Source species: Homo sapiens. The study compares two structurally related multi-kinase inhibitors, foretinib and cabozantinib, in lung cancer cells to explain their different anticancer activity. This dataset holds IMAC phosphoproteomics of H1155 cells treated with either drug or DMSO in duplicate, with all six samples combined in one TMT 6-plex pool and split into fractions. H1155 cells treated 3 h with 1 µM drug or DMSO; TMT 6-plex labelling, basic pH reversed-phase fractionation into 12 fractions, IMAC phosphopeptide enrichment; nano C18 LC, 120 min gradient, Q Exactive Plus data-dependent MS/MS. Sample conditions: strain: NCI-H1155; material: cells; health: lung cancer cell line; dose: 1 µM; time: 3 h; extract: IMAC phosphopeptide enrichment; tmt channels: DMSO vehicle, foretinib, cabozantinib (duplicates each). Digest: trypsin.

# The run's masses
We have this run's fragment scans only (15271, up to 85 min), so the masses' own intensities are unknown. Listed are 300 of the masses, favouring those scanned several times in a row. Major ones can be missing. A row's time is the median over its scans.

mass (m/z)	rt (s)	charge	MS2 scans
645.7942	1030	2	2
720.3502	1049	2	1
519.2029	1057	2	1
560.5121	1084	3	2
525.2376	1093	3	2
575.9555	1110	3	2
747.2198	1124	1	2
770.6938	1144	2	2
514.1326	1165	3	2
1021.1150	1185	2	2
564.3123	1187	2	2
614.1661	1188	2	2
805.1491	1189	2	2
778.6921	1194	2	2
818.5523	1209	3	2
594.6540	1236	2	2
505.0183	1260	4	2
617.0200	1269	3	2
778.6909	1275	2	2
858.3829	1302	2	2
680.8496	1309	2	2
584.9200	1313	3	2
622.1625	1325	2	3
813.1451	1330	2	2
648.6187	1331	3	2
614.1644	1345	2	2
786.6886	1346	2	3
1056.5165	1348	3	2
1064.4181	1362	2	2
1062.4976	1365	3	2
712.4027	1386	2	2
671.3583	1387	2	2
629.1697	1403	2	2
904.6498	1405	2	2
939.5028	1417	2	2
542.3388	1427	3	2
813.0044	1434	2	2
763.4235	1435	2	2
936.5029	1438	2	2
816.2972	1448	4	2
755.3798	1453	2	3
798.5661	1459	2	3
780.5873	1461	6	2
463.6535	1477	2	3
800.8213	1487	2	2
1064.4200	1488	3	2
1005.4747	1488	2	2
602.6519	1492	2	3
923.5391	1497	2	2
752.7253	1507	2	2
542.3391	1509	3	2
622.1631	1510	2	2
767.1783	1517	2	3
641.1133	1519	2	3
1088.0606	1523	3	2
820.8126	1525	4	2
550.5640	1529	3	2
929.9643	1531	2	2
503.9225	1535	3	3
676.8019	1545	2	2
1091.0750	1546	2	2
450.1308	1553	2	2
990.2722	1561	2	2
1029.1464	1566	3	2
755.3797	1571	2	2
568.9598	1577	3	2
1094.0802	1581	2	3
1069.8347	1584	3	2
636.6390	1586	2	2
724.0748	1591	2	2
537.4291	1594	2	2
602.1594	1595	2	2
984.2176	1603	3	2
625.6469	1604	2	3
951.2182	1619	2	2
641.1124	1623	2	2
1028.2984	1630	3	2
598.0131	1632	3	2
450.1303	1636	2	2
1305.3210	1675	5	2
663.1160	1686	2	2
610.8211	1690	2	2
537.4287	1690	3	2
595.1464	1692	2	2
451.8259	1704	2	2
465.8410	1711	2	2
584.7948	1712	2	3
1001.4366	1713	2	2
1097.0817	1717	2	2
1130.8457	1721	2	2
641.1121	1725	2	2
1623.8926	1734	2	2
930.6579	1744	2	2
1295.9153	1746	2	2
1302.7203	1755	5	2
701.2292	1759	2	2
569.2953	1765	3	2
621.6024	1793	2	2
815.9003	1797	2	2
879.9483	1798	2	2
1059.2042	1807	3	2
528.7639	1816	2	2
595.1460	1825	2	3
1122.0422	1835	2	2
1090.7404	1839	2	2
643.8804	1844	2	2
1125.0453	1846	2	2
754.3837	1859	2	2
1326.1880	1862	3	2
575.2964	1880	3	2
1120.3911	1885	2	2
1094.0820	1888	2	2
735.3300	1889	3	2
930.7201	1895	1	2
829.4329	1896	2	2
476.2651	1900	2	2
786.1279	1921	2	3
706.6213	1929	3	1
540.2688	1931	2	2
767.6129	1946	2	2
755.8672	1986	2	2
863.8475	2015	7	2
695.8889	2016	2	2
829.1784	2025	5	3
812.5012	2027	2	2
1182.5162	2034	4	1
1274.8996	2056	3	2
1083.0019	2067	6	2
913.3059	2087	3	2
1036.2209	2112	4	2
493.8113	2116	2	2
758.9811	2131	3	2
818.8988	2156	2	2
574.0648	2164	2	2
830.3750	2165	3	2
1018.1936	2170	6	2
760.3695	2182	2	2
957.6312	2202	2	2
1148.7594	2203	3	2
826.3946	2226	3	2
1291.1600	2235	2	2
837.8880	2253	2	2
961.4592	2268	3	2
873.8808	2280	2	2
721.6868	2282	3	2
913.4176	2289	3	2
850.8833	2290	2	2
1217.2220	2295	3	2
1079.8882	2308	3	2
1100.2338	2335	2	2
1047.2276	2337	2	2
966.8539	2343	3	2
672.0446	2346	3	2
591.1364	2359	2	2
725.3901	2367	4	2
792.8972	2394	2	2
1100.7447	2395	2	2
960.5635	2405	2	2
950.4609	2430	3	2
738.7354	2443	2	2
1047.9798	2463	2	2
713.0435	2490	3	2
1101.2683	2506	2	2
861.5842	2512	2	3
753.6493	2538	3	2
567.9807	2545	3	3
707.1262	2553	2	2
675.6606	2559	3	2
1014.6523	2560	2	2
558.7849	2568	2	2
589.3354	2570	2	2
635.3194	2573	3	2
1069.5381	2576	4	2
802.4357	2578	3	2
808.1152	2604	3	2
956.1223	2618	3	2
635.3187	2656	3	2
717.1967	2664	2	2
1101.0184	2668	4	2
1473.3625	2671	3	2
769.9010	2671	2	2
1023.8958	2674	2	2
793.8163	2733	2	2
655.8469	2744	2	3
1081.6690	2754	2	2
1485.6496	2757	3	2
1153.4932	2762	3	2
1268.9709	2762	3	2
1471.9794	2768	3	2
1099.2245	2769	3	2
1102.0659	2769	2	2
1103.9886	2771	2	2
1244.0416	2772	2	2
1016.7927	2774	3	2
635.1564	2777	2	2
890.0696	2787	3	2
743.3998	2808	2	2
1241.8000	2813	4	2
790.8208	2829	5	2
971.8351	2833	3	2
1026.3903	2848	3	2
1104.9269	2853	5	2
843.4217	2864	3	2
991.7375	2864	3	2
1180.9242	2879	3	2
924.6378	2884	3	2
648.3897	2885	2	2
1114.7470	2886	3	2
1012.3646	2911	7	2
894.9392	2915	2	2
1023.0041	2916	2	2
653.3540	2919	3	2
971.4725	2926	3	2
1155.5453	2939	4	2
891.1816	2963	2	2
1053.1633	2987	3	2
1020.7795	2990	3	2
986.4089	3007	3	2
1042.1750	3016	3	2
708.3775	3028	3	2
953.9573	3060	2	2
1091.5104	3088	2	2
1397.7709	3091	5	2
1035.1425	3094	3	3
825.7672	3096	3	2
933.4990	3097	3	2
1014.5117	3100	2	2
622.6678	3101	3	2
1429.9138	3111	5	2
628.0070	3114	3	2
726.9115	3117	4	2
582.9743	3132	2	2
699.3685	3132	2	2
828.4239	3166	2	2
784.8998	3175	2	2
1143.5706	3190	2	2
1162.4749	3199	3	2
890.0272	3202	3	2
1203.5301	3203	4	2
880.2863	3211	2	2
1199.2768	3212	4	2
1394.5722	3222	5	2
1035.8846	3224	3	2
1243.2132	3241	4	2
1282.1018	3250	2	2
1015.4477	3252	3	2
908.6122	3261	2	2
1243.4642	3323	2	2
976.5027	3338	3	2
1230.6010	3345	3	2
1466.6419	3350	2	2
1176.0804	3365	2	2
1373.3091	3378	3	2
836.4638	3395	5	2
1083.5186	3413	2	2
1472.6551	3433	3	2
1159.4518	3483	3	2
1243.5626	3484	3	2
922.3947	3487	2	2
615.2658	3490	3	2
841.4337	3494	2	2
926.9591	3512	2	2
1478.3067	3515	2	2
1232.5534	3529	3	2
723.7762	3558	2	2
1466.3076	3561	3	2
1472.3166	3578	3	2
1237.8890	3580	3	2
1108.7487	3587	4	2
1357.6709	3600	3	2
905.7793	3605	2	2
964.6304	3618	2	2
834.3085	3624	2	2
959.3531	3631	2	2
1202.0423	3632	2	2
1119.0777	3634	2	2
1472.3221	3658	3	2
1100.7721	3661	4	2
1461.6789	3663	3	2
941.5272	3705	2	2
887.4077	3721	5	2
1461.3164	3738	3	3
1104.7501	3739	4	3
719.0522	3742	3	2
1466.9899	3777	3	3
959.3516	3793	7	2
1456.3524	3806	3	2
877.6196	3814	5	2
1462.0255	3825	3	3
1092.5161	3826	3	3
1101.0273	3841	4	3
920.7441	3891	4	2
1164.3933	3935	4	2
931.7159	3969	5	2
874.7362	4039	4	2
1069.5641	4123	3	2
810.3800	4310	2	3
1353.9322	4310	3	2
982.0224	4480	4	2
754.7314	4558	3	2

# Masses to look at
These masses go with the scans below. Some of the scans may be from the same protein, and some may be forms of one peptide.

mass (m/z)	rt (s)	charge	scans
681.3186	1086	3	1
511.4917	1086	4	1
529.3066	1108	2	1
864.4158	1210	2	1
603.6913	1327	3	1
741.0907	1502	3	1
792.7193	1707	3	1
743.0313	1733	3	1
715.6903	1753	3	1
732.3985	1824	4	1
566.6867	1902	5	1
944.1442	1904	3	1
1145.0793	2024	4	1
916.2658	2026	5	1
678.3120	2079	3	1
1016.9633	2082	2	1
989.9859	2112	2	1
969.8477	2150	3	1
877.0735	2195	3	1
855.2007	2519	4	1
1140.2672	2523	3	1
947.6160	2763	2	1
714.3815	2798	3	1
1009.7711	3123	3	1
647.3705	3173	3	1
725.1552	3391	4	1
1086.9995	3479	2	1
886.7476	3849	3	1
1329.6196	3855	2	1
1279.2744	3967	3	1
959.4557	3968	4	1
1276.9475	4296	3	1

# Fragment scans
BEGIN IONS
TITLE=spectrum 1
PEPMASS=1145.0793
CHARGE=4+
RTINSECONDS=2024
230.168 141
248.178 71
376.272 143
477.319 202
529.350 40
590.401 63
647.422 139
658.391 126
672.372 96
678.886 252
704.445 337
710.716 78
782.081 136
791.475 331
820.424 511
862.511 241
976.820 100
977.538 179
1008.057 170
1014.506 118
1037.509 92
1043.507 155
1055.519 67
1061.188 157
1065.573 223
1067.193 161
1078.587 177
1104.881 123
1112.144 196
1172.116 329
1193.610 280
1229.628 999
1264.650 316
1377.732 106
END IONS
Proposed sequence: (tmt)-SLVEPK(tmt)EDEK(tmt)GDDVDDPENQN(deam)SALADTDASGGLTK(tmt) (30%); alternatively (tmt)-SLVEPK(tmt)EDEK(tmt)GDDVDDPEN(deam)QNSALADTDASGGLTK(tmt) (30%); alternatively (tmt)-SLVEPK(tmt)EDEK(tmt)GDDVDDPENQNSALADTDASGGLTK(tmt) as its M+1 isotope (25%); alternatively (tmt)-SLVEPK(tmt)EDEK(tmt)GDDVDDPENQ(deam)NSALADTDASGGLTK(tmt) (5%)
A deamidated peptide is hard to tell from a heavier isotope of the unmodified one.
Fragment matches for the leading candidate:
376.272 → y1+
477.319 → y2+
590.401 → y3+
647.422 → y4+
704.445 → y5+
791.475 → y6+
862.511 → y7+
977.538 → y8+
1078.587 → y9+
1193.610 → y10+
1264.650 → y11+
1377.732 → y12+
529.350 → b3+
658.391 → b4+
678.886 → b8++
1008.057 → b12++
672.372 → b12+++
1065.573 → b13++
710.716 → b13+++
782.081 → b15+++
820.424 → b16+++
230.168 → whole tag

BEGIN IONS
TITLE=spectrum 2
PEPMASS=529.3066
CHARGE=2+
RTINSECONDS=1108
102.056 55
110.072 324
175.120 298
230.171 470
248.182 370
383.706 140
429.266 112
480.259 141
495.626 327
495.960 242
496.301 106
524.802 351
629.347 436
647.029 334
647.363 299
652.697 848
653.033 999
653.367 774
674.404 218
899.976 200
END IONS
Proposed sequence: not identified

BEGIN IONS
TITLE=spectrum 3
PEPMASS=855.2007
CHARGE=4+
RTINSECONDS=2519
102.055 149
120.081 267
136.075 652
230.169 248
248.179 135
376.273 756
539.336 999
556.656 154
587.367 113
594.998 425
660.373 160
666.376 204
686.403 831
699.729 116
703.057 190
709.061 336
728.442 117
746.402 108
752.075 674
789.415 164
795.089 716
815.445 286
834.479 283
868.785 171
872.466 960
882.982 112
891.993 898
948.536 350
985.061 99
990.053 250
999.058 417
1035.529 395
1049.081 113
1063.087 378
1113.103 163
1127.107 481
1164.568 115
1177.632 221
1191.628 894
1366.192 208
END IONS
Proposed sequence: (tmt)-TK(tmt)PIWTRNPDDITQEEYGEFYK(tmt) (99%)
Fragment matches:
376.273 → y1+
539.336 → y2+
686.403 → y3+
815.445 → y4+
872.466 → y5+
1035.529 → y6+
1164.568 → y7+
728.442 → b8++
834.479 → b10++
556.656 → b10+++
891.993 → b11++
594.998 → b11+++
948.536 → b12++
999.058 → b13++
666.376 → b13+++
1063.087 → b14++
709.061 → b14+++
752.075 → b15+++
795.089 → b16+++
882.982 → b11-H2O++
990.053 → b13-H2O++
102.055 → Imm-E
120.081 → Imm-F
136.075 → Imm-Y
230.169 → whole tag

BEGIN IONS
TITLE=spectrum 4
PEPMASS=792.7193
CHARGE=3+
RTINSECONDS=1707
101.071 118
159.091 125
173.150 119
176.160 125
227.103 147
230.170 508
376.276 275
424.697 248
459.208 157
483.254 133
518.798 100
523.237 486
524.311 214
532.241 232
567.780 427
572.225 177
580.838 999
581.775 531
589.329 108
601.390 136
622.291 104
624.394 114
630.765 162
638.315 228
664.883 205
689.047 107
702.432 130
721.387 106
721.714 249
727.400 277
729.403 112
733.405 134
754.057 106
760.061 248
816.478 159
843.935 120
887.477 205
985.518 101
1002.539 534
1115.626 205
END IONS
Proposed sequence: (tmt)-S(ph)RS(ph)PESQVIGENTK(tmt)QP as its M+1 isotope (95%)
Fragment matches:
601.390 → y3+
702.432 → y4+
816.478 → y5+
1002.539 → y7+
1115.626 → y8+
630.765 → b8++
227.103 → y2-NH3+
985.518 → y7-NH3+
622.291 → b3-H3PO4+
424.697 → b5-H3PO4++
532.241 → b7-H3PO4++
572.225 → b7-H2O++
581.775 → b8-H3PO4++
638.315 → b9-H3PO4++
101.071 → Imm-Q
230.170 → whole tag

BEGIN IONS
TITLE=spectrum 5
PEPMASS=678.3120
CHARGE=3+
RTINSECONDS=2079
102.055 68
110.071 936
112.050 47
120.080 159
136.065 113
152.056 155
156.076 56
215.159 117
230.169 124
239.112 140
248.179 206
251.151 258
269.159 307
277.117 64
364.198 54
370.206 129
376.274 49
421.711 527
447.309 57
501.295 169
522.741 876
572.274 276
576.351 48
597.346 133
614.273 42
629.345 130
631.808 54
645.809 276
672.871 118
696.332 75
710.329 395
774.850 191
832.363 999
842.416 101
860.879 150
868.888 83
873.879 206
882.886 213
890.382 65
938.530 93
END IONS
Proposed sequence: (tmt)-RDPEDSDVFEEDTHL (99%)
Fragment matches:
269.159 → y2+
370.206 → y3+
614.273 → y5+
890.382 → y7+
501.295 → b2+
251.151 → b2++
364.198 → b4++
842.416 → b5+
421.711 → b5++
522.741 → b7++
572.274 → b8++
645.809 → b9++
710.329 → b10++
774.850 → b11++
832.363 → b12++
882.886 → b13++
873.879 → b13-H2O++
239.112 → internal TH
277.117 → internal FE
102.055 → Imm-E
110.071 → Imm-H
120.080 → Imm-F
230.169 → whole tag

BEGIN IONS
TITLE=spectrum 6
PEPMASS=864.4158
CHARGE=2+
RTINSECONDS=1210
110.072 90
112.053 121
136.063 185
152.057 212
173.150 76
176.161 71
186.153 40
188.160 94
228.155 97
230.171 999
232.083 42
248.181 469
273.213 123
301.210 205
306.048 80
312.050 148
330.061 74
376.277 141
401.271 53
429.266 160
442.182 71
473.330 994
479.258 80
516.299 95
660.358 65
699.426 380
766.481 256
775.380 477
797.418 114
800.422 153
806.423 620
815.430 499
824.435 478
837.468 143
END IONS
Proposed sequence: (tmt)-AQSGSDSS(ph)PEPK(tmt) (80%); alternatively (tmt)-AQSGSDS(ph)SPEPK(tmt) (15%)
Same sequence; the site is what is uncertain.
Fragment matches for the leading candidate:
376.277 → y1+
473.330 → y2+
699.426 → y4+
301.210 → b1+
429.266 → b2+
516.299 → b3+
660.358 → b5+
775.380 → b6+
273.213 → a1+
401.271 → a2+
815.430 → p-H3PO4++
230.171 → whole tag

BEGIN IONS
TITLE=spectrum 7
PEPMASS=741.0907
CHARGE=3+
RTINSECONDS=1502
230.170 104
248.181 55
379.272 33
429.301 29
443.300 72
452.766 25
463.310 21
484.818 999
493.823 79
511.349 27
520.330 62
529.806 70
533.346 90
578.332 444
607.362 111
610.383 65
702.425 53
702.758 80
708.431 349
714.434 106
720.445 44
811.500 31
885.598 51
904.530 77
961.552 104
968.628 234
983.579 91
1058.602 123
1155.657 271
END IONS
Proposed sequence: (tmt)-VK(tmt)AQT(ph)PPGPSLSGSK(tmt) (99%)
Fragment matches:
463.310 → y2+
520.330 → y3+
607.362 → y4+
720.445 → y5+
904.530 → y7+
452.766 → y7++
961.552 → y8+
1058.602 → y9+
529.806 → y9++
1155.657 → y10+
578.332 → y10++
379.272 → b3++
885.598 → b4+
443.300 → b4++
968.628 → b5-H3PO4+
484.818 → b5-H3PO4++
533.346 → b6-H3PO4++
610.383 → b8-H3PO4++
708.431 → p-H3PO4+++
429.301 → internal K(tmt)A
230.170 → whole tag

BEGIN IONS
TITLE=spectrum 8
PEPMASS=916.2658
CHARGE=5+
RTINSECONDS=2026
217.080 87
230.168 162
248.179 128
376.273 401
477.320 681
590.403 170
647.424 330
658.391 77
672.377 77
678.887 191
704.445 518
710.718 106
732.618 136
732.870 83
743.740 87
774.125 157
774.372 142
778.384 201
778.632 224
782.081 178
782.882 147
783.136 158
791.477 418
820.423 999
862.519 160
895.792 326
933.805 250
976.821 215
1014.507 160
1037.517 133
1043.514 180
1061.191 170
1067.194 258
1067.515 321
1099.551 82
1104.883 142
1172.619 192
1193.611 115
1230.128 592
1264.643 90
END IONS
Proposed sequence: (tmt)-SLVEPK(tmt)EDEK(tmt)GDDVDDPENQNSALADTDASGGLTK(tmt) as its M+1 isotope (30%); alternatively (tmt)-SLVEPK(tmt)EDEK(tmt)GDDVDDPENQN(deam)SALADTDASGGLTK(tmt) (30%); alternatively (tmt)-SLVEPK(tmt)EDEK(tmt)GDDVDDPEN(deam)QNSALADTDASGGLTK(tmt) (30%); alternatively (tmt)-SLVEPK(tmt)EDEK(tmt)GDDVDDPENQ(deam)NSALADTDASGGLTK(tmt) (5%)
A deamidated peptide is hard to tell from a heavier isotope of the unmodified one.
Fragment matches for the leading candidate:
376.273 → y1+
477.320 → y2+
590.403 → y3+
647.424 → y4+
704.445 → y5+
791.477 → y6+
862.519 → y7+
1193.611 → y10+
1264.643 → y11+
658.391 → b4+
678.887 → b8++
672.377 → b12+++
710.718 → b13+++
743.740 → b14+++
1172.619 → b15++
782.081 → b15+++
1230.128 → b16++
820.423 → b16+++
895.792 → b18+++
933.805 → b19+++
1014.507 → b21+++
1043.514 → b22+++
1067.194 → b23+++
1104.883 → b24+++
217.080 → internal DT
230.168 → whole tag

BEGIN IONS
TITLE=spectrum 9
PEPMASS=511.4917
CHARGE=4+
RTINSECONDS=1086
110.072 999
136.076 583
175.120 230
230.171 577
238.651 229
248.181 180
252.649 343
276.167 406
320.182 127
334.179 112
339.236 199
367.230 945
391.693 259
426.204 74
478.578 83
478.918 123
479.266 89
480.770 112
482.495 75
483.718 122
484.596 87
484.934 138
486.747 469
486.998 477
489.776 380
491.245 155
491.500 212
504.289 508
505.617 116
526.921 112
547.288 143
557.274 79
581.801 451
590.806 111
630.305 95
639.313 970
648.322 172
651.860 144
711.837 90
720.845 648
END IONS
Proposed sequence: (tmt)-HHYDS(ph)DEK(tmt)SETR as its M+1 isotope (90%)
Fragment matches:
175.120 → y1+
276.167 → y2+
489.776 → y6++
547.288 → y7++
367.230 → b1+
504.289 → b2+
252.649 → b2++
334.179 → b3++
391.693 → b4++
480.770 → y6-H2O++
581.801 → y8-H3PO4++
639.313 → y9-H3PO4++
720.845 → y10-H3PO4++
426.204 → b5-H3PO4++
483.718 → b6-H3PO4++
339.236 → a1+
486.747 → p-H3PO4++++
110.072 → Imm-H
136.076 → Imm-Y
230.171 → whole tag
486.998 → p-H3PO4++++ 13C

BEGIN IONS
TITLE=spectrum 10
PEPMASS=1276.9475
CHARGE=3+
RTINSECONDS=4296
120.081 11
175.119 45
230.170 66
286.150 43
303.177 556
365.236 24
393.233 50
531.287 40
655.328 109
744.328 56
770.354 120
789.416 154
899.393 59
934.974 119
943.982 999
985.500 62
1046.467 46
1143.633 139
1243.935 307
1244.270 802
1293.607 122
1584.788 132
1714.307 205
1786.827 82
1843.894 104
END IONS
Proposed sequence: (tmt)-YFDDEFTAQSITIT(ph)PPDRYDSLGLLELDQR as its M+1 isotope (85%)
Fragment matches:
175.119 → y1+
303.177 → y2+
531.287 → y4+
1143.633 → y10+
789.416 → y13++
943.982 → y16++
393.233 → b1+
655.328 → b3+
770.354 → b4+
899.393 → b5+
1046.467 → b6+
286.150 → y2-NH3+
934.974 → y16-H2O++
985.500 → y17-H3PO4++
1843.894 → b14-H3PO4+
365.236 → a1+
744.328 → internal PPDRYD
120.081 → Imm-F
230.170 → whole tag

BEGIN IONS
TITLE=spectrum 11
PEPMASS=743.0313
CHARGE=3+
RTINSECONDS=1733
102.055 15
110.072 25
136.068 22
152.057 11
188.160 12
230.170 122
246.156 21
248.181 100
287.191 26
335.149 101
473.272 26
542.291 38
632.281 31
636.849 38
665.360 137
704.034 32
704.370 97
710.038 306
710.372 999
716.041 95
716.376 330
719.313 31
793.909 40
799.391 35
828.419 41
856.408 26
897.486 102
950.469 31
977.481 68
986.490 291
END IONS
Proposed sequence: (tmt)-GWS(ph)QEGPVK(tmt)SPAEC(cam)R as its M+1 isotope (99%)
Fragment matches:
335.149 → y2+
632.281 → y5+
719.313 → y6+
636.849 → y9++
665.360 → y10++
793.909 → y12++
287.191 → b1+
473.272 → b2+
828.419 → y13-H3PO4++
542.291 → b3-H3PO4+
799.391 → b5-H3PO4+
856.408 → b6-H3PO4+
897.486 → b13-H3PO4++
710.038 → p-H3PO4+++
102.055 → Imm-E
230.170 → whole tag
710.372 → p-H3PO4+++ 13C

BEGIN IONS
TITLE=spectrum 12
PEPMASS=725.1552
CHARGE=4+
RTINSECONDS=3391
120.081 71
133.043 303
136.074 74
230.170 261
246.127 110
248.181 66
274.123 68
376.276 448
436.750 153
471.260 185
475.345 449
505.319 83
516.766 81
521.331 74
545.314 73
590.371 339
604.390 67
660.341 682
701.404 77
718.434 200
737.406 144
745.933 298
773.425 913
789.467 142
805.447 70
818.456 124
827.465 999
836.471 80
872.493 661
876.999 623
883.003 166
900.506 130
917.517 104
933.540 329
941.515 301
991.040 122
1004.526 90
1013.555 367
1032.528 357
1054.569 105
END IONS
Proposed sequence: (tmt)-VTDDLVC(cam)LVYK(tmt)TDQAQDVK(tmt) (99%)
Fragment matches:
376.276 → y1+
475.345 → y2+
590.371 → y3+
718.434 → y4+
789.467 → y5+
745.933 → y9++
827.465 → y10++
876.999 → y11++
1013.555 → y13++
545.314 → b3+
660.341 → b4+
773.425 → b5+
872.493 → b6+
1032.528 → b7+
883.003 → b11++
991.040 → b13++
701.404 → y4-NH3+
900.506 → y6-NH3+
818.456 → y10-H2O++
1054.569 → y14-NH3++
1004.526 → a7+
246.127 → internal C(cam)L-CO
274.123 → internal C(cam)L
521.331 → internal YK(tmt)
737.406 → internal YK(tmt)TD
133.043 → Imm-C(cam)
136.074 → Imm-Y
230.170 → whole tag

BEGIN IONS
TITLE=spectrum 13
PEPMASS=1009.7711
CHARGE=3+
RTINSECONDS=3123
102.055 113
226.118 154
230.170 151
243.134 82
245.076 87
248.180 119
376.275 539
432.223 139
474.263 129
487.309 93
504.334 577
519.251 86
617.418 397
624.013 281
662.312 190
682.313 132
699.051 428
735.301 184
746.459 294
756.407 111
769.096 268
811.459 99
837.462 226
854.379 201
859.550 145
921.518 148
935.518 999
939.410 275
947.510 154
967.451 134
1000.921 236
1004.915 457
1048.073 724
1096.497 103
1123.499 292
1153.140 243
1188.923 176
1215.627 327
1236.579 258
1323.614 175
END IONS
Proposed sequence: (tmt)-EYEEDDILAS(ph)DDPSSIEQYENTR (80%); alternatively (tmt)-EY(ph)EEDDILASDDPSSIEQYENTR (5%)
Same sequence; the site is what is uncertain.
Fragment matches for the leading candidate:
519.251 → y4+
682.313 → y5+
939.410 → y7+
1323.614 → y11+
662.312 → y11++
1123.499 → b7+
1236.579 → b8+
1000.921 → y17-NH3++
102.055 → Imm-E
230.170 → whole tag

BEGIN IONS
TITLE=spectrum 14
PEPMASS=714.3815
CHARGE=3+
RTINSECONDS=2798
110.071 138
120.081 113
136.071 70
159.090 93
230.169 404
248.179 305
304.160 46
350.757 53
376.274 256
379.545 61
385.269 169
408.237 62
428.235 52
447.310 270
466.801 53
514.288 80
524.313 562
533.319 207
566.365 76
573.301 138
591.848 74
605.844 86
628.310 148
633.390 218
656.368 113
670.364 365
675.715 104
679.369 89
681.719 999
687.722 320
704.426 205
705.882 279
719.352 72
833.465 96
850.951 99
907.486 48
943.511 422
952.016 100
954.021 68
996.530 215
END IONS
Proposed sequence: (tmt)-IK(tmt)S(ph)YDYEAWAK(tmt) (99%)
Fragment matches:
376.274 → y1+
447.310 → y2+
633.390 → y3+
704.426 → y4+
833.465 → y5+
996.530 → y6+
350.757 → b2++
573.301 → b5++
719.352 → b7++
850.951 → y10-H3PO4++
385.269 → b3-H3PO4++
466.801 → b4-H3PO4++
524.313 → b5-H3PO4++
605.844 → b6-H3PO4++
670.364 → b7-H3PO4++
705.882 → b8-H3PO4++
681.719 → p-H3PO4+++
159.090 → Imm-W
230.169 → whole tag

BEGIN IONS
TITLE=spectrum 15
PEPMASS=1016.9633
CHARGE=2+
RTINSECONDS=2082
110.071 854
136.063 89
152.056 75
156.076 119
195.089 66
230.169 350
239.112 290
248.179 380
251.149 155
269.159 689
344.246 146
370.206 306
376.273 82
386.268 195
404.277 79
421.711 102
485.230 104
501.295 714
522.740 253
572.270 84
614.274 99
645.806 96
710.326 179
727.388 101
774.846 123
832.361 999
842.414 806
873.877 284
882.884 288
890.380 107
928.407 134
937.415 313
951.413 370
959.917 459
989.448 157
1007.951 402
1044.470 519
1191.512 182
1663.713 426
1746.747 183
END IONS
Same neutral mass as scan 5, in a different charge state and at about the same time. Recurring here: that scan's b10++, b11++, b12++, b13++, y2+, y3+, y5+ and y7+.
Proposed sequence: (tmt)-RDPEDSDVFEEDTHL (99%)
Fragment matches:
269.159 → y2+
370.206 → y3+
485.230 → y4+
614.274 → y5+
890.380 → y7+
989.448 → y8+
1191.512 → y10+
386.268 → b1+
501.295 → b2+
727.388 → b4+
842.414 → b5+
1044.470 → b7+
522.740 → b7++
572.270 → b8++
645.806 → b9++
710.326 → b10++
774.846 → b11++
1663.713 → b12+
832.361 → b12++
882.884 → b13++
951.413 → b14++
251.149 → y2-H2O+
1746.747 → b13-H2O+
873.877 → b13-H2O++
1007.951 → p-H2O++
239.112 → internal TH
110.071 → Imm-H
230.169 → whole tag

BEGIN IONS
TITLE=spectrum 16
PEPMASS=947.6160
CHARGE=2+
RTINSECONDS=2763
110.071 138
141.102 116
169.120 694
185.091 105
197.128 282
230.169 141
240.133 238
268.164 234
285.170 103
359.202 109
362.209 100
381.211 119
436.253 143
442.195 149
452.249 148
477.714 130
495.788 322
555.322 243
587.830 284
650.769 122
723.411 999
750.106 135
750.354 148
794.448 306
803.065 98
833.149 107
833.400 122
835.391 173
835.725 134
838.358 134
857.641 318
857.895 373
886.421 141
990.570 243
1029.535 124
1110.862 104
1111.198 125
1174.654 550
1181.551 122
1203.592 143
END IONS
Proposed sequence: none found

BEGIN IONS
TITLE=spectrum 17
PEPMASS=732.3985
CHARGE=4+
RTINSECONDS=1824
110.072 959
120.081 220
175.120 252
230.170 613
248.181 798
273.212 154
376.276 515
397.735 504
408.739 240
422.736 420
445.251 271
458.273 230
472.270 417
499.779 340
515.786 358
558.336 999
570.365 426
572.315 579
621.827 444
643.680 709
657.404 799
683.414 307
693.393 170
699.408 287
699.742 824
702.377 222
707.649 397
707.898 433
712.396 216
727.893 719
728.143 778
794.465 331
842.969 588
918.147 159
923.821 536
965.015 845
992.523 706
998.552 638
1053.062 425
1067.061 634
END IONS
Proposed sequence: (tmt)-RIC(cam)NAVSPDK(tmt)DVDGFHVINVGR (99%)
Fragment matches:
175.120 → y1+
445.251 → y4+
558.336 → y5+
657.404 → y6+
794.465 → y7+
397.735 → y7++
998.552 → y9+
499.779 → y9++
842.969 → y13++
992.523 → y16++
422.736 → b5++
472.270 → b6++
515.786 → b7++
621.827 → b9++
572.315 → b11+++
965.015 → b13++
643.680 → b13+++
1067.061 → b15++
727.893 → p-H2O++++
728.143 → p-NH3++++
110.072 → Imm-H
120.081 → Imm-F
230.170 → whole tag

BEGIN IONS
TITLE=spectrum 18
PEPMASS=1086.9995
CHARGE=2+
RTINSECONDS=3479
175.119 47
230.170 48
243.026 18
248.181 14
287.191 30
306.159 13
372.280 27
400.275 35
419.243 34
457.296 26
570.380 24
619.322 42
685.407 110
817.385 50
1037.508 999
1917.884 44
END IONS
Proposed sequence: (tmt)-GIGLDESELDS(ph)EAELMR (90%); alternatively (tmt)-GIGLDES(ph)ELDSEAELMR (5%)
Same sequence; the site is what is uncertain.
Fragment matches for the leading candidate:
175.119 → y1+
306.159 → y2+
419.243 → y3+
619.322 → y5+
287.191 → b1+
400.275 → b2+
457.296 → b3+
570.380 → b4+
685.407 → b5+
817.385 → y7-H3PO4+
372.280 → a2+
230.170 → whole tag

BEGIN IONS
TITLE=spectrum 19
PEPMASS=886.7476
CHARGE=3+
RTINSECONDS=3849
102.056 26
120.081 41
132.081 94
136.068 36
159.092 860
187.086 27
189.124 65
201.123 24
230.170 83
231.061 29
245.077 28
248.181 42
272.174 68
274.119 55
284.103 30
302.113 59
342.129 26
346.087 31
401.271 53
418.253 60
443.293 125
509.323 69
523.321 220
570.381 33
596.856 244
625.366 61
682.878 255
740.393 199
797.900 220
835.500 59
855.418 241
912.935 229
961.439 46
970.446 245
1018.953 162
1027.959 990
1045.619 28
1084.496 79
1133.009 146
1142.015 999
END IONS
Proposed sequence: (tmt)-GRPPPTPLFGDDDDDDDIDWLG as its M+1 isotope (99%)
Fragment matches:
189.124 → y2+
443.293 → b2+
835.500 → b6+
418.253 → b6++
523.321 → b8++
596.856 → b9++
625.366 → b10++
682.878 → b11++
740.393 → b12++
797.900 → b13++
855.418 → b14++
912.935 → b15++
970.446 → b16++
1027.959 → b17++
1084.496 → b18++
1142.015 → b19++
961.439 → b16-H2O++
1018.953 → b17-H2O++
1133.009 → b19-H2O++
231.061 → internal DD
274.119 → internal DW-CO
302.113 → internal DW
346.087 → internal DDD
120.081 → Imm-F
159.092 → Imm-W
230.170 → whole tag

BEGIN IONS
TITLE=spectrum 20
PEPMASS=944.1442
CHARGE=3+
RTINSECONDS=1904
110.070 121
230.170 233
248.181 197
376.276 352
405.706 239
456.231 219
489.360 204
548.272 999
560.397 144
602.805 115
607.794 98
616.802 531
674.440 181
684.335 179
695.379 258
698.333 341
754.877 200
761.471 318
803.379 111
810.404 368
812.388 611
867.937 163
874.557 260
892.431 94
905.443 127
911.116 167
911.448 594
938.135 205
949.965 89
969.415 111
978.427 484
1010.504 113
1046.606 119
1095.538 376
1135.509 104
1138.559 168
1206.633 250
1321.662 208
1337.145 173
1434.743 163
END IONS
Proposed sequence: (tmt)-RGHDDLGDHYLDC(cam)GDLSNALK(tmt) as its M+1 isotope (99%)
Fragment matches:
376.276 → y1+
489.360 → y2+
560.397 → y3+
674.440 → y4+
761.471 → y5+
874.557 → y6+
1046.606 → y8+
1206.633 → y9+
1321.662 → y10+
1434.743 → y11+
867.937 → y13++
1010.504 → y16++
695.379 → b4+
810.404 → b5+
405.706 → b5++
1095.538 → b8+
548.272 → b8++
616.802 → b9++
698.333 → b10++
754.877 → b11++
812.388 → b12++
978.427 → b15++
1135.509 → b18++
607.794 → b9-H2O++
803.379 → b12-H2O++
969.415 → b15-H2O++
938.135 → p-NH3+++
110.070 → Imm-H
230.170 → whole tag

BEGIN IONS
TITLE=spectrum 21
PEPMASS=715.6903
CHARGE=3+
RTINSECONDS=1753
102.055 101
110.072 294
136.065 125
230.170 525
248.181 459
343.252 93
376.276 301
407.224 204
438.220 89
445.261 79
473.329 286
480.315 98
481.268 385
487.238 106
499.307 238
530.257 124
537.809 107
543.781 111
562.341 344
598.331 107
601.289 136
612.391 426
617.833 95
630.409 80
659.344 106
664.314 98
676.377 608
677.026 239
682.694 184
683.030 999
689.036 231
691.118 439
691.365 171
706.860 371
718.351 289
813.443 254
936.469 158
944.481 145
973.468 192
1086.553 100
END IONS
Proposed sequence: (tmt)-ISS(ph)IPHDLC(cam)HNGEK(tmt) (60%); alternatively (tmt)-IS(ph)SIPHDLC(cam)HNGEK(tmt) (35%)
Same sequence; the site is what is uncertain.
Fragment matches for the leading candidate:
376.276 → y1+
562.341 → y3+
676.377 → y4+
813.443 → y5+
407.224 → y5++
973.468 → y6+
487.238 → y6++
1086.553 → y7+
543.781 → y7++
601.289 → y8++
718.351 → y10++
343.252 → b1+
944.481 → b6+
530.257 → b7++
499.307 → b3-H3PO4+
612.391 → b4-H3PO4+
481.268 → b7-H3PO4++
537.809 → b8-H3PO4++
617.833 → b9-H3PO4++
683.030 → p-H3PO4+++
102.055 → Imm-E
110.072 → Imm-H
230.170 → whole tag

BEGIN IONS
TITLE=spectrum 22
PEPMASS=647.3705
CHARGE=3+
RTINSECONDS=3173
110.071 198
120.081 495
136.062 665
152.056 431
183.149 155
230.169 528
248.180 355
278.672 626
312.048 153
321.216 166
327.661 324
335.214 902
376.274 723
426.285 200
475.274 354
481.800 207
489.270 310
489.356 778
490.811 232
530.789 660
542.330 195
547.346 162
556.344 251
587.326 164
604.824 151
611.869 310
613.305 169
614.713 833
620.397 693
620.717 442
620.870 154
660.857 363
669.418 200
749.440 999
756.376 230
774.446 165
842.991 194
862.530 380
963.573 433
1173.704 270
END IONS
Proposed sequence: (tmt)-TRS(ph)LPITIEMLK(tmt) (80%); alternatively (tmt)-T(ph)RSLPITIEMLK(tmt) (20%)
Same sequence; the site is what is uncertain.
Fragment matches for the leading candidate:
376.274 → y1+
489.356 → y2+
620.397 → y3+
749.440 → y4+
862.530 → y5+
963.573 → y6+
1173.704 → y8+
327.661 → b3++
489.270 → b6++
660.857 → b9++
556.344 → b3-H3PO4+
278.672 → b3-H3PO4++
669.418 → b4-H3PO4+
335.214 → b4-H3PO4++
490.811 → b7-H3PO4++
530.789 → b7-H2O++
547.346 → b8-H3PO4++
587.326 → b8-H2O++
611.869 → b9-H3PO4++
614.713 → p-H3PO4+++
230.169 → whole tag

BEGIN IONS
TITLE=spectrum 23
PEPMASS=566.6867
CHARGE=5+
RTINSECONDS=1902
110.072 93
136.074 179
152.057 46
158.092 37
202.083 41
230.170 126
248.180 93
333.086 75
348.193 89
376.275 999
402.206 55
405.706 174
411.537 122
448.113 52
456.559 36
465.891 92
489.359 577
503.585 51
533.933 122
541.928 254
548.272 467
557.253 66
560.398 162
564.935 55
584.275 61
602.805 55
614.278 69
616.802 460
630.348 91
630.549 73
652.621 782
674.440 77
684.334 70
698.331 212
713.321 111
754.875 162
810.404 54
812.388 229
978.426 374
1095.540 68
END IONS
Proposed sequence: (tmt)-RGHDDLGDHYLDC(cam)GDLSNALK(tmt) (99%)
Fragment matches:
376.275 → y1+
489.359 → y2+
560.398 → y3+
674.440 → y4+
348.193 → b4++
810.404 → b5+
405.706 → b5++
1095.540 → b8+
548.272 → b8++
616.802 → b9++
411.537 → b9+++
698.331 → b10++
465.891 → b10+++
754.875 → b11++
503.585 → b11+++
812.388 → b12++
541.928 → b12+++
614.278 → b14+++
978.426 → b15++
652.621 → b15+++
202.083 → internal SN
333.086 → internal DC(cam)G
448.113 → internal DC(cam)GD
110.072 → Imm-H
136.074 → Imm-Y
230.170 → whole tag

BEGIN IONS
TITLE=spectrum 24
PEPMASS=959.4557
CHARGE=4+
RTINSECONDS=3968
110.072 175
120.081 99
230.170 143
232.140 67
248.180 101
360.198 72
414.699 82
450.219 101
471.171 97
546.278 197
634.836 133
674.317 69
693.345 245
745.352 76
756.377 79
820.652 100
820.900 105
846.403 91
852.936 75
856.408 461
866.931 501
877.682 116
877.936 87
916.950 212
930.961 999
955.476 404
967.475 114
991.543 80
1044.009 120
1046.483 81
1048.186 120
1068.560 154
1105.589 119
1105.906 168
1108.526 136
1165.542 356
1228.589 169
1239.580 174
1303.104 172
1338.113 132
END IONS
Proposed sequence: (tmt)-EGEEATAEAEEK(tmt)QPEEDFQC(cam)IVYFWQGR as its M+1 isotope (95%)
Fragment matches:
232.140 → y2+
360.198 → y3+
546.278 → y4+
693.345 → y5+
856.408 → y6+
955.476 → y7+
1068.560 → y8+
1228.589 → y9+
674.317 → b4+
745.352 → b5+
846.403 → b6+
1046.483 → b8+
866.931 → b12++
930.961 → b13++
1044.009 → b15++
1108.526 → b16++
1239.580 → b18++
471.171 → internal PEED
120.081 → Imm-F
230.170 → whole tag

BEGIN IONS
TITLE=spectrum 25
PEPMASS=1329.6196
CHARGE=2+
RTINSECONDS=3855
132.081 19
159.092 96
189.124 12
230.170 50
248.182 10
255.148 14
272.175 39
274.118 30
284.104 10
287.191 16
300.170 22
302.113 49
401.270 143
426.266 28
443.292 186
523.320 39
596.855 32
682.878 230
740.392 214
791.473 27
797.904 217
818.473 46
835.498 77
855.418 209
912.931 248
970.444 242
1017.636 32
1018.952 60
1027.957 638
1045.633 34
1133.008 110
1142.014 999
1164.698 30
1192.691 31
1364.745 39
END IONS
Proposed sequence: (tmt)-GRPPPTPLFGDDDDDDDIDWLG as its M+1 isotope (99%)
Fragment matches:
189.124 → y2+
287.191 → b1+
443.292 → b2+
835.498 → b6+
1045.633 → b8+
1192.691 → b9+
1364.745 → b11+
682.878 → b11++
740.392 → b12++
797.904 → b13++
855.418 → b14++
912.931 → b15++
970.444 → b16++
1027.957 → b17++
1142.014 → b19++
426.266 → b2-NH3+
523.320 → b3-NH3+
818.473 → b6-NH3+
1018.952 → b17-H2O++
1133.008 → b19-H2O++
1017.636 → a8+
1164.698 → a9+
272.175 → internal WL-CO
274.118 → internal DW-CO
300.170 → internal WL
302.113 → internal DW
159.092 → Imm-W
230.170 → whole tag

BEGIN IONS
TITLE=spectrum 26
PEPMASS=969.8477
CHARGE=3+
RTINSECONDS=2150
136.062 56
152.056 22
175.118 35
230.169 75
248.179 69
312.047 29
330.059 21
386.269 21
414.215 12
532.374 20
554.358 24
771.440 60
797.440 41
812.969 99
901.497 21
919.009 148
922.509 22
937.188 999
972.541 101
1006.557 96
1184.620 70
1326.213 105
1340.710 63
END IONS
Proposed sequence: (tmt)-RVS(ph)QDLEVEK(tmt)PDASPTSLQLR as its M+1 isotope (90%)
Fragment matches:
175.118 → y1+
901.497 → y8+
972.541 → y9+
1184.620 → y11+
771.440 → y12++
1006.557 → y16++
386.269 → b1+
554.358 → b3-H3PO4+
797.440 → b5-H3PO4+
812.969 → b10-H3PO4++
919.009 → b12-H3PO4++
230.169 → whole tag

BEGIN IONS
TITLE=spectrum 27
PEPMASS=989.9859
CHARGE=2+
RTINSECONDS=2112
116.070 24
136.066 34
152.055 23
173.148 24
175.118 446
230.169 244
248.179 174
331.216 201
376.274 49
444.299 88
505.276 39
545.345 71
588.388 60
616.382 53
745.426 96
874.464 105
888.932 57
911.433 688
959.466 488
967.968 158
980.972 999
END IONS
Proposed sequence: (tmt)-TLTAEEAEEEWERR as its M+1 isotope (99%)
Fragment matches:
175.118 → y1+
331.216 → b1+
444.299 → b2+
545.345 → b3+
616.382 → b4+
745.426 → b5+
874.464 → b6+
588.388 → a4+
980.972 → p-NH3++
230.169 → whole tag

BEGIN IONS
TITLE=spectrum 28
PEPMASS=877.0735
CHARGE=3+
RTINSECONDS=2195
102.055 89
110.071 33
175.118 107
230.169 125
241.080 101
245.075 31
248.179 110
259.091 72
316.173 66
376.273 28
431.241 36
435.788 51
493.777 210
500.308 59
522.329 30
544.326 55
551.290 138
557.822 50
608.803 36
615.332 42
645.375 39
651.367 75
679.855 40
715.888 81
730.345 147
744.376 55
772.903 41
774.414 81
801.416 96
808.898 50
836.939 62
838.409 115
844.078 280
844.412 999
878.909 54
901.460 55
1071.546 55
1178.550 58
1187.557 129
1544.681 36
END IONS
Proposed sequence: (tmt)-NSITEIS(ph)DNEDDLLEYHRR as its M+1 isotope (99%)
Fragment matches:
175.118 → y1+
316.173 → y4++
493.777 → y7++
551.290 → y8++
608.803 → y9++
730.345 → y11++
431.241 → b2+
544.326 → b3+
645.375 → b4+
774.414 → b5+
878.909 → y14-H3PO4++
1071.546 → b8-H3PO4+
1544.681 → b12-H3PO4+
1178.550 → b18-H3PO4++
844.078 → p-H3PO4+++
102.055 → Imm-E
110.071 → Imm-H
230.169 → whole tag
844.412 → p-H3PO4+++ 13C

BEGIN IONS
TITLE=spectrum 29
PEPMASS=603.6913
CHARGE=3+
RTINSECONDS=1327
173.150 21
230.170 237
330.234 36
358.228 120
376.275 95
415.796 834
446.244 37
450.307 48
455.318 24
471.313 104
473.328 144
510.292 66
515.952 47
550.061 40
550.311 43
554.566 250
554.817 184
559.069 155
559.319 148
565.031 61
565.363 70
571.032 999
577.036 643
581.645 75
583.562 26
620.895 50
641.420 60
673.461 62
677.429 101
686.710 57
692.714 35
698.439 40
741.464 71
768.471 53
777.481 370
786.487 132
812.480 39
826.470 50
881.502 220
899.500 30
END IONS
Proposed sequence: (tmt)-QLVAGNS(ph)PK(tmt)K(tmt) (98%)
Fragment matches:
376.275 → y1+
415.796 → y3++
358.228 → b1+
471.313 → b2+
641.420 → b4+
698.439 → b5+
812.480 → b6+
450.307 → y4-H3PO4++
620.895 → y8-H3PO4++
677.429 → y9-H3PO4++
881.502 → b7-H3PO4+
330.234 → a1+
571.032 → p-H3PO4+++
455.318 → internal PK(tmt)
230.170 → whole tag

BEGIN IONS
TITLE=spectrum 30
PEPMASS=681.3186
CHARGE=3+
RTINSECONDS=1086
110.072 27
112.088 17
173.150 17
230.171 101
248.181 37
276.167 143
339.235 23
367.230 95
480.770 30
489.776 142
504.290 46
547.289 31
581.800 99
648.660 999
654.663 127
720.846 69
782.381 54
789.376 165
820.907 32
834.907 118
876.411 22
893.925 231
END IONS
Proposed sequence: (tmt)-HHYDS(ph)DEK(tmt)SETR (75%); alternatively (tmt)-HHYDSDEK(tmt)S(ph)ETR (20%)
Same sequence; the site is what is uncertain.
Fragment matches for the leading candidate:
276.167 → y2+
489.776 → y6++
547.289 → y7++
367.230 → b1+
504.290 → b2+
782.381 → b4+
480.770 → y6-H2O++
581.800 → y8-H3PO4++
720.846 → y10-H3PO4++
789.376 → y11-H3PO4++
834.907 → b10-H3PO4++
339.235 → a1+
648.660 → p-H3PO4+++
110.072 → Imm-H
112.088 → Imm-R-NH3
230.171 → whole tag

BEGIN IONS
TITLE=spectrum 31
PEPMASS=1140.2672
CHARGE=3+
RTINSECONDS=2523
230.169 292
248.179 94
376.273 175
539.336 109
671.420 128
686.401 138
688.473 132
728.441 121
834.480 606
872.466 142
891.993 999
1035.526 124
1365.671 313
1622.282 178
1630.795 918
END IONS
Proposed sequence: (tmt)-TK(tmt)PIWTRNPDDITQEEYGEFYK(tmt) as its M+1 isotope (85%)
Fragment matches:
376.273 → y1+
539.336 → y2+
686.401 → y3+
872.466 → y5+
1035.526 → y6+
688.473 → b2+
671.420 → b7++
728.441 → b8++
834.480 → b10++
891.993 → b11++
230.169 → whole tag

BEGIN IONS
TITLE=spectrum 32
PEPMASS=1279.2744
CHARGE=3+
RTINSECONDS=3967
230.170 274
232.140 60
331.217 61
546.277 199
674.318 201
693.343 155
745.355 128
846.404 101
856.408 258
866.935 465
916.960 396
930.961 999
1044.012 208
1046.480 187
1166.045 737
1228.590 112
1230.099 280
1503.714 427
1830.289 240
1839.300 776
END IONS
Proposed sequence: (tmt)-EGEEATAEAEEK(tmt)QPEEDFQC(cam)IVYFWQGR as its M+2 isotope (99%)
Fragment matches:
232.140 → y2+
546.277 → y4+
693.343 → y5+
856.408 → y6+
1228.590 → y9+
1503.714 → y11+
1230.099 → y17++
674.318 → b4+
745.355 → b5+
846.404 → b6+
1046.480 → b8+
866.935 → b12++
930.961 → b13++
1044.012 → b15++
1166.045 → b17++
331.217 → a1+
230.170 → whole tag

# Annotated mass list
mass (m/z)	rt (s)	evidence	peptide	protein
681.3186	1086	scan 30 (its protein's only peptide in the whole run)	(tmt)-HHYDS(ph)DEK(tmt)SETR (site uncertain)	DDX50 (rests on one peptide)
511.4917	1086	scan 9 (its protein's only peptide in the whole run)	(tmt)-HHYDS(ph)DEK(tmt)SETR as its M+1 isotope	DDX50 (rests on one peptide)
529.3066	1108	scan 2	unassigned	-
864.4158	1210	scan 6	(tmt)-AQSGSDSS(ph)PEPK(tmt) (site uncertain)	SRRM2
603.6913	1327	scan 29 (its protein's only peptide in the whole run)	(tmt)-QLVAGNS(ph)PK(tmt)K(tmt)	RRP36 (rests on one peptide)
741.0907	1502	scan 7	(tmt)-VK(tmt)AQT(ph)PPGPSLSGSK(tmt)	SRRM2
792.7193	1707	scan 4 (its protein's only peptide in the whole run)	(tmt)-S(ph)RS(ph)PESQVIGENTK(tmt)QP as its M+1 isotope	ZRANB2 (rests on one peptide)
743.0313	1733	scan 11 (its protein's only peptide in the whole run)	(tmt)-GWS(ph)QEGPVK(tmt)SPAEC(cam)R as its M+1 isotope	TNKS1BP1 (rests on one peptide)
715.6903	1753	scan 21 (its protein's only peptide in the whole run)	(tmt)-ISS(ph)IPHDLC(cam)HNGEK(tmt) (site uncertain)	STIM2 (rests on one peptide)
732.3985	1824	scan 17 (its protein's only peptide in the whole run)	(tmt)-RIC(cam)NAVSPDK(tmt)DVDGFHVINVGR	MTHFD2 (rests on one peptide)
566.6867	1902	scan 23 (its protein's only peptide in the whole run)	(tmt)-RGHDDLGDHYLDC(cam)GDLSNALK(tmt)	GPS1 (rests on one peptide)
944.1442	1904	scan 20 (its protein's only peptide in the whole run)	(tmt)-RGHDDLGDHYLDC(cam)GDLSNALK(tmt) as its M+1 isotope	GPS1 (rests on one peptide)
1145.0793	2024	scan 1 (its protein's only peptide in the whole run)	(tmt)-SLVEPK(tmt)EDEK(tmt)GDDVDDPENQN(deam)SALADTDASGGLTK(tmt) (uncertain)	AKAP12 (rests on one peptide)
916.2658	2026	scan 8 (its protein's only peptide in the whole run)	(tmt)-SLVEPK(tmt)EDEK(tmt)GDDVDDPENQNSALADTDASGGLTK(tmt) as its M+1 isotope (uncertain)	AKAP12 (rests on one peptide)
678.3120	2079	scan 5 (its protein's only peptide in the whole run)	(tmt)-RDPEDSDVFEEDTHL	PODXL2 (rests on one peptide)
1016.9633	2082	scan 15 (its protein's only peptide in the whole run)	(tmt)-RDPEDSDVFEEDTHL	PODXL2 (rests on one peptide)
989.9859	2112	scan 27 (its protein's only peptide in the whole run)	(tmt)-TLTAEEAEEEWERR as its M+1 isotope	GTF2F1 (rests on one peptide)
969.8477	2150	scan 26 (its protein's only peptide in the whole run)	(tmt)-RVS(ph)QDLEVEK(tmt)PDASPTSLQLR as its M+1 isotope	SASH1 (rests on one peptide)
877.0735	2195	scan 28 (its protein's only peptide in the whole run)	(tmt)-NSITEIS(ph)DNEDDLLEYHRR as its M+1 isotope	PHLDB1 (rests on one peptide)
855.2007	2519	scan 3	(tmt)-TK(tmt)PIWTRNPDDITQEEYGEFYK(tmt)	HSP90AB1
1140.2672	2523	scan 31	(tmt)-TK(tmt)PIWTRNPDDITQEEYGEFYK(tmt) as its M+1 isotope	HSP90AB1
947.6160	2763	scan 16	unassigned	-
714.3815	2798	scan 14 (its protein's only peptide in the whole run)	(tmt)-IK(tmt)S(ph)YDYEAWAK(tmt)	RPAP3 (rests on one peptide)
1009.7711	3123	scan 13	(tmt)-EYEEDDILAS(ph)DDPSSIEQYENTR (site uncertain)	TGS1
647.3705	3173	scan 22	(tmt)-TRS(ph)LPITIEMLK(tmt) (site uncertain)	PHACTR4
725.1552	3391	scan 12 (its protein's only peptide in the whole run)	(tmt)-VTDDLVC(cam)LVYK(tmt)TDQAQDVK(tmt)	SRP9 (rests on one peptide)
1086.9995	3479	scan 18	(tmt)-GIGLDESELDS(ph)EAELMR (site uncertain)	TGS1
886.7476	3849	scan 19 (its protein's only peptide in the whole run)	(tmt)-GRPPPTPLFGDDDDDDDIDWLG as its M+1 isotope	FKBP15 (rests on one peptide)
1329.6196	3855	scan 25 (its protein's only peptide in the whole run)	(tmt)-GRPPPTPLFGDDDDDDDIDWLG as its M+1 isotope	FKBP15 (rests on one peptide)
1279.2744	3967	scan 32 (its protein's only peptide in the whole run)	(tmt)-EGEEATAEAEEK(tmt)QPEEDFQC(cam)IVYFWQGR as its M+2 isotope	FLII (rests on one peptide)
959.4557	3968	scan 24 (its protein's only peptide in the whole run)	(tmt)-EGEEATAEAEEK(tmt)QPEEDFQC(cam)IVYFWQGR as its M+1 isotope	FLII (rests on one peptide)
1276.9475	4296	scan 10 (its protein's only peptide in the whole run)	(tmt)-YFDDEFTAQSITIT(ph)PPDRYDSLGLLELDQR as its M+1 isotope	AKT2 (rests on one peptide)

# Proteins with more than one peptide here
- Scans 6 and 7: 2 peptides of Serine/arginine repetitive matrix protein 2 (SRRM2, Q9UQ35). These scans cover residues 999-1013 and 1614-1625 of its 2752 residues.
- Scans 13 and 18: 2 peptides of Trimethylguanosine synthase (TGS1, Q96RS0). These scans cover residues 79-95 and 145-167 of its 853 residues.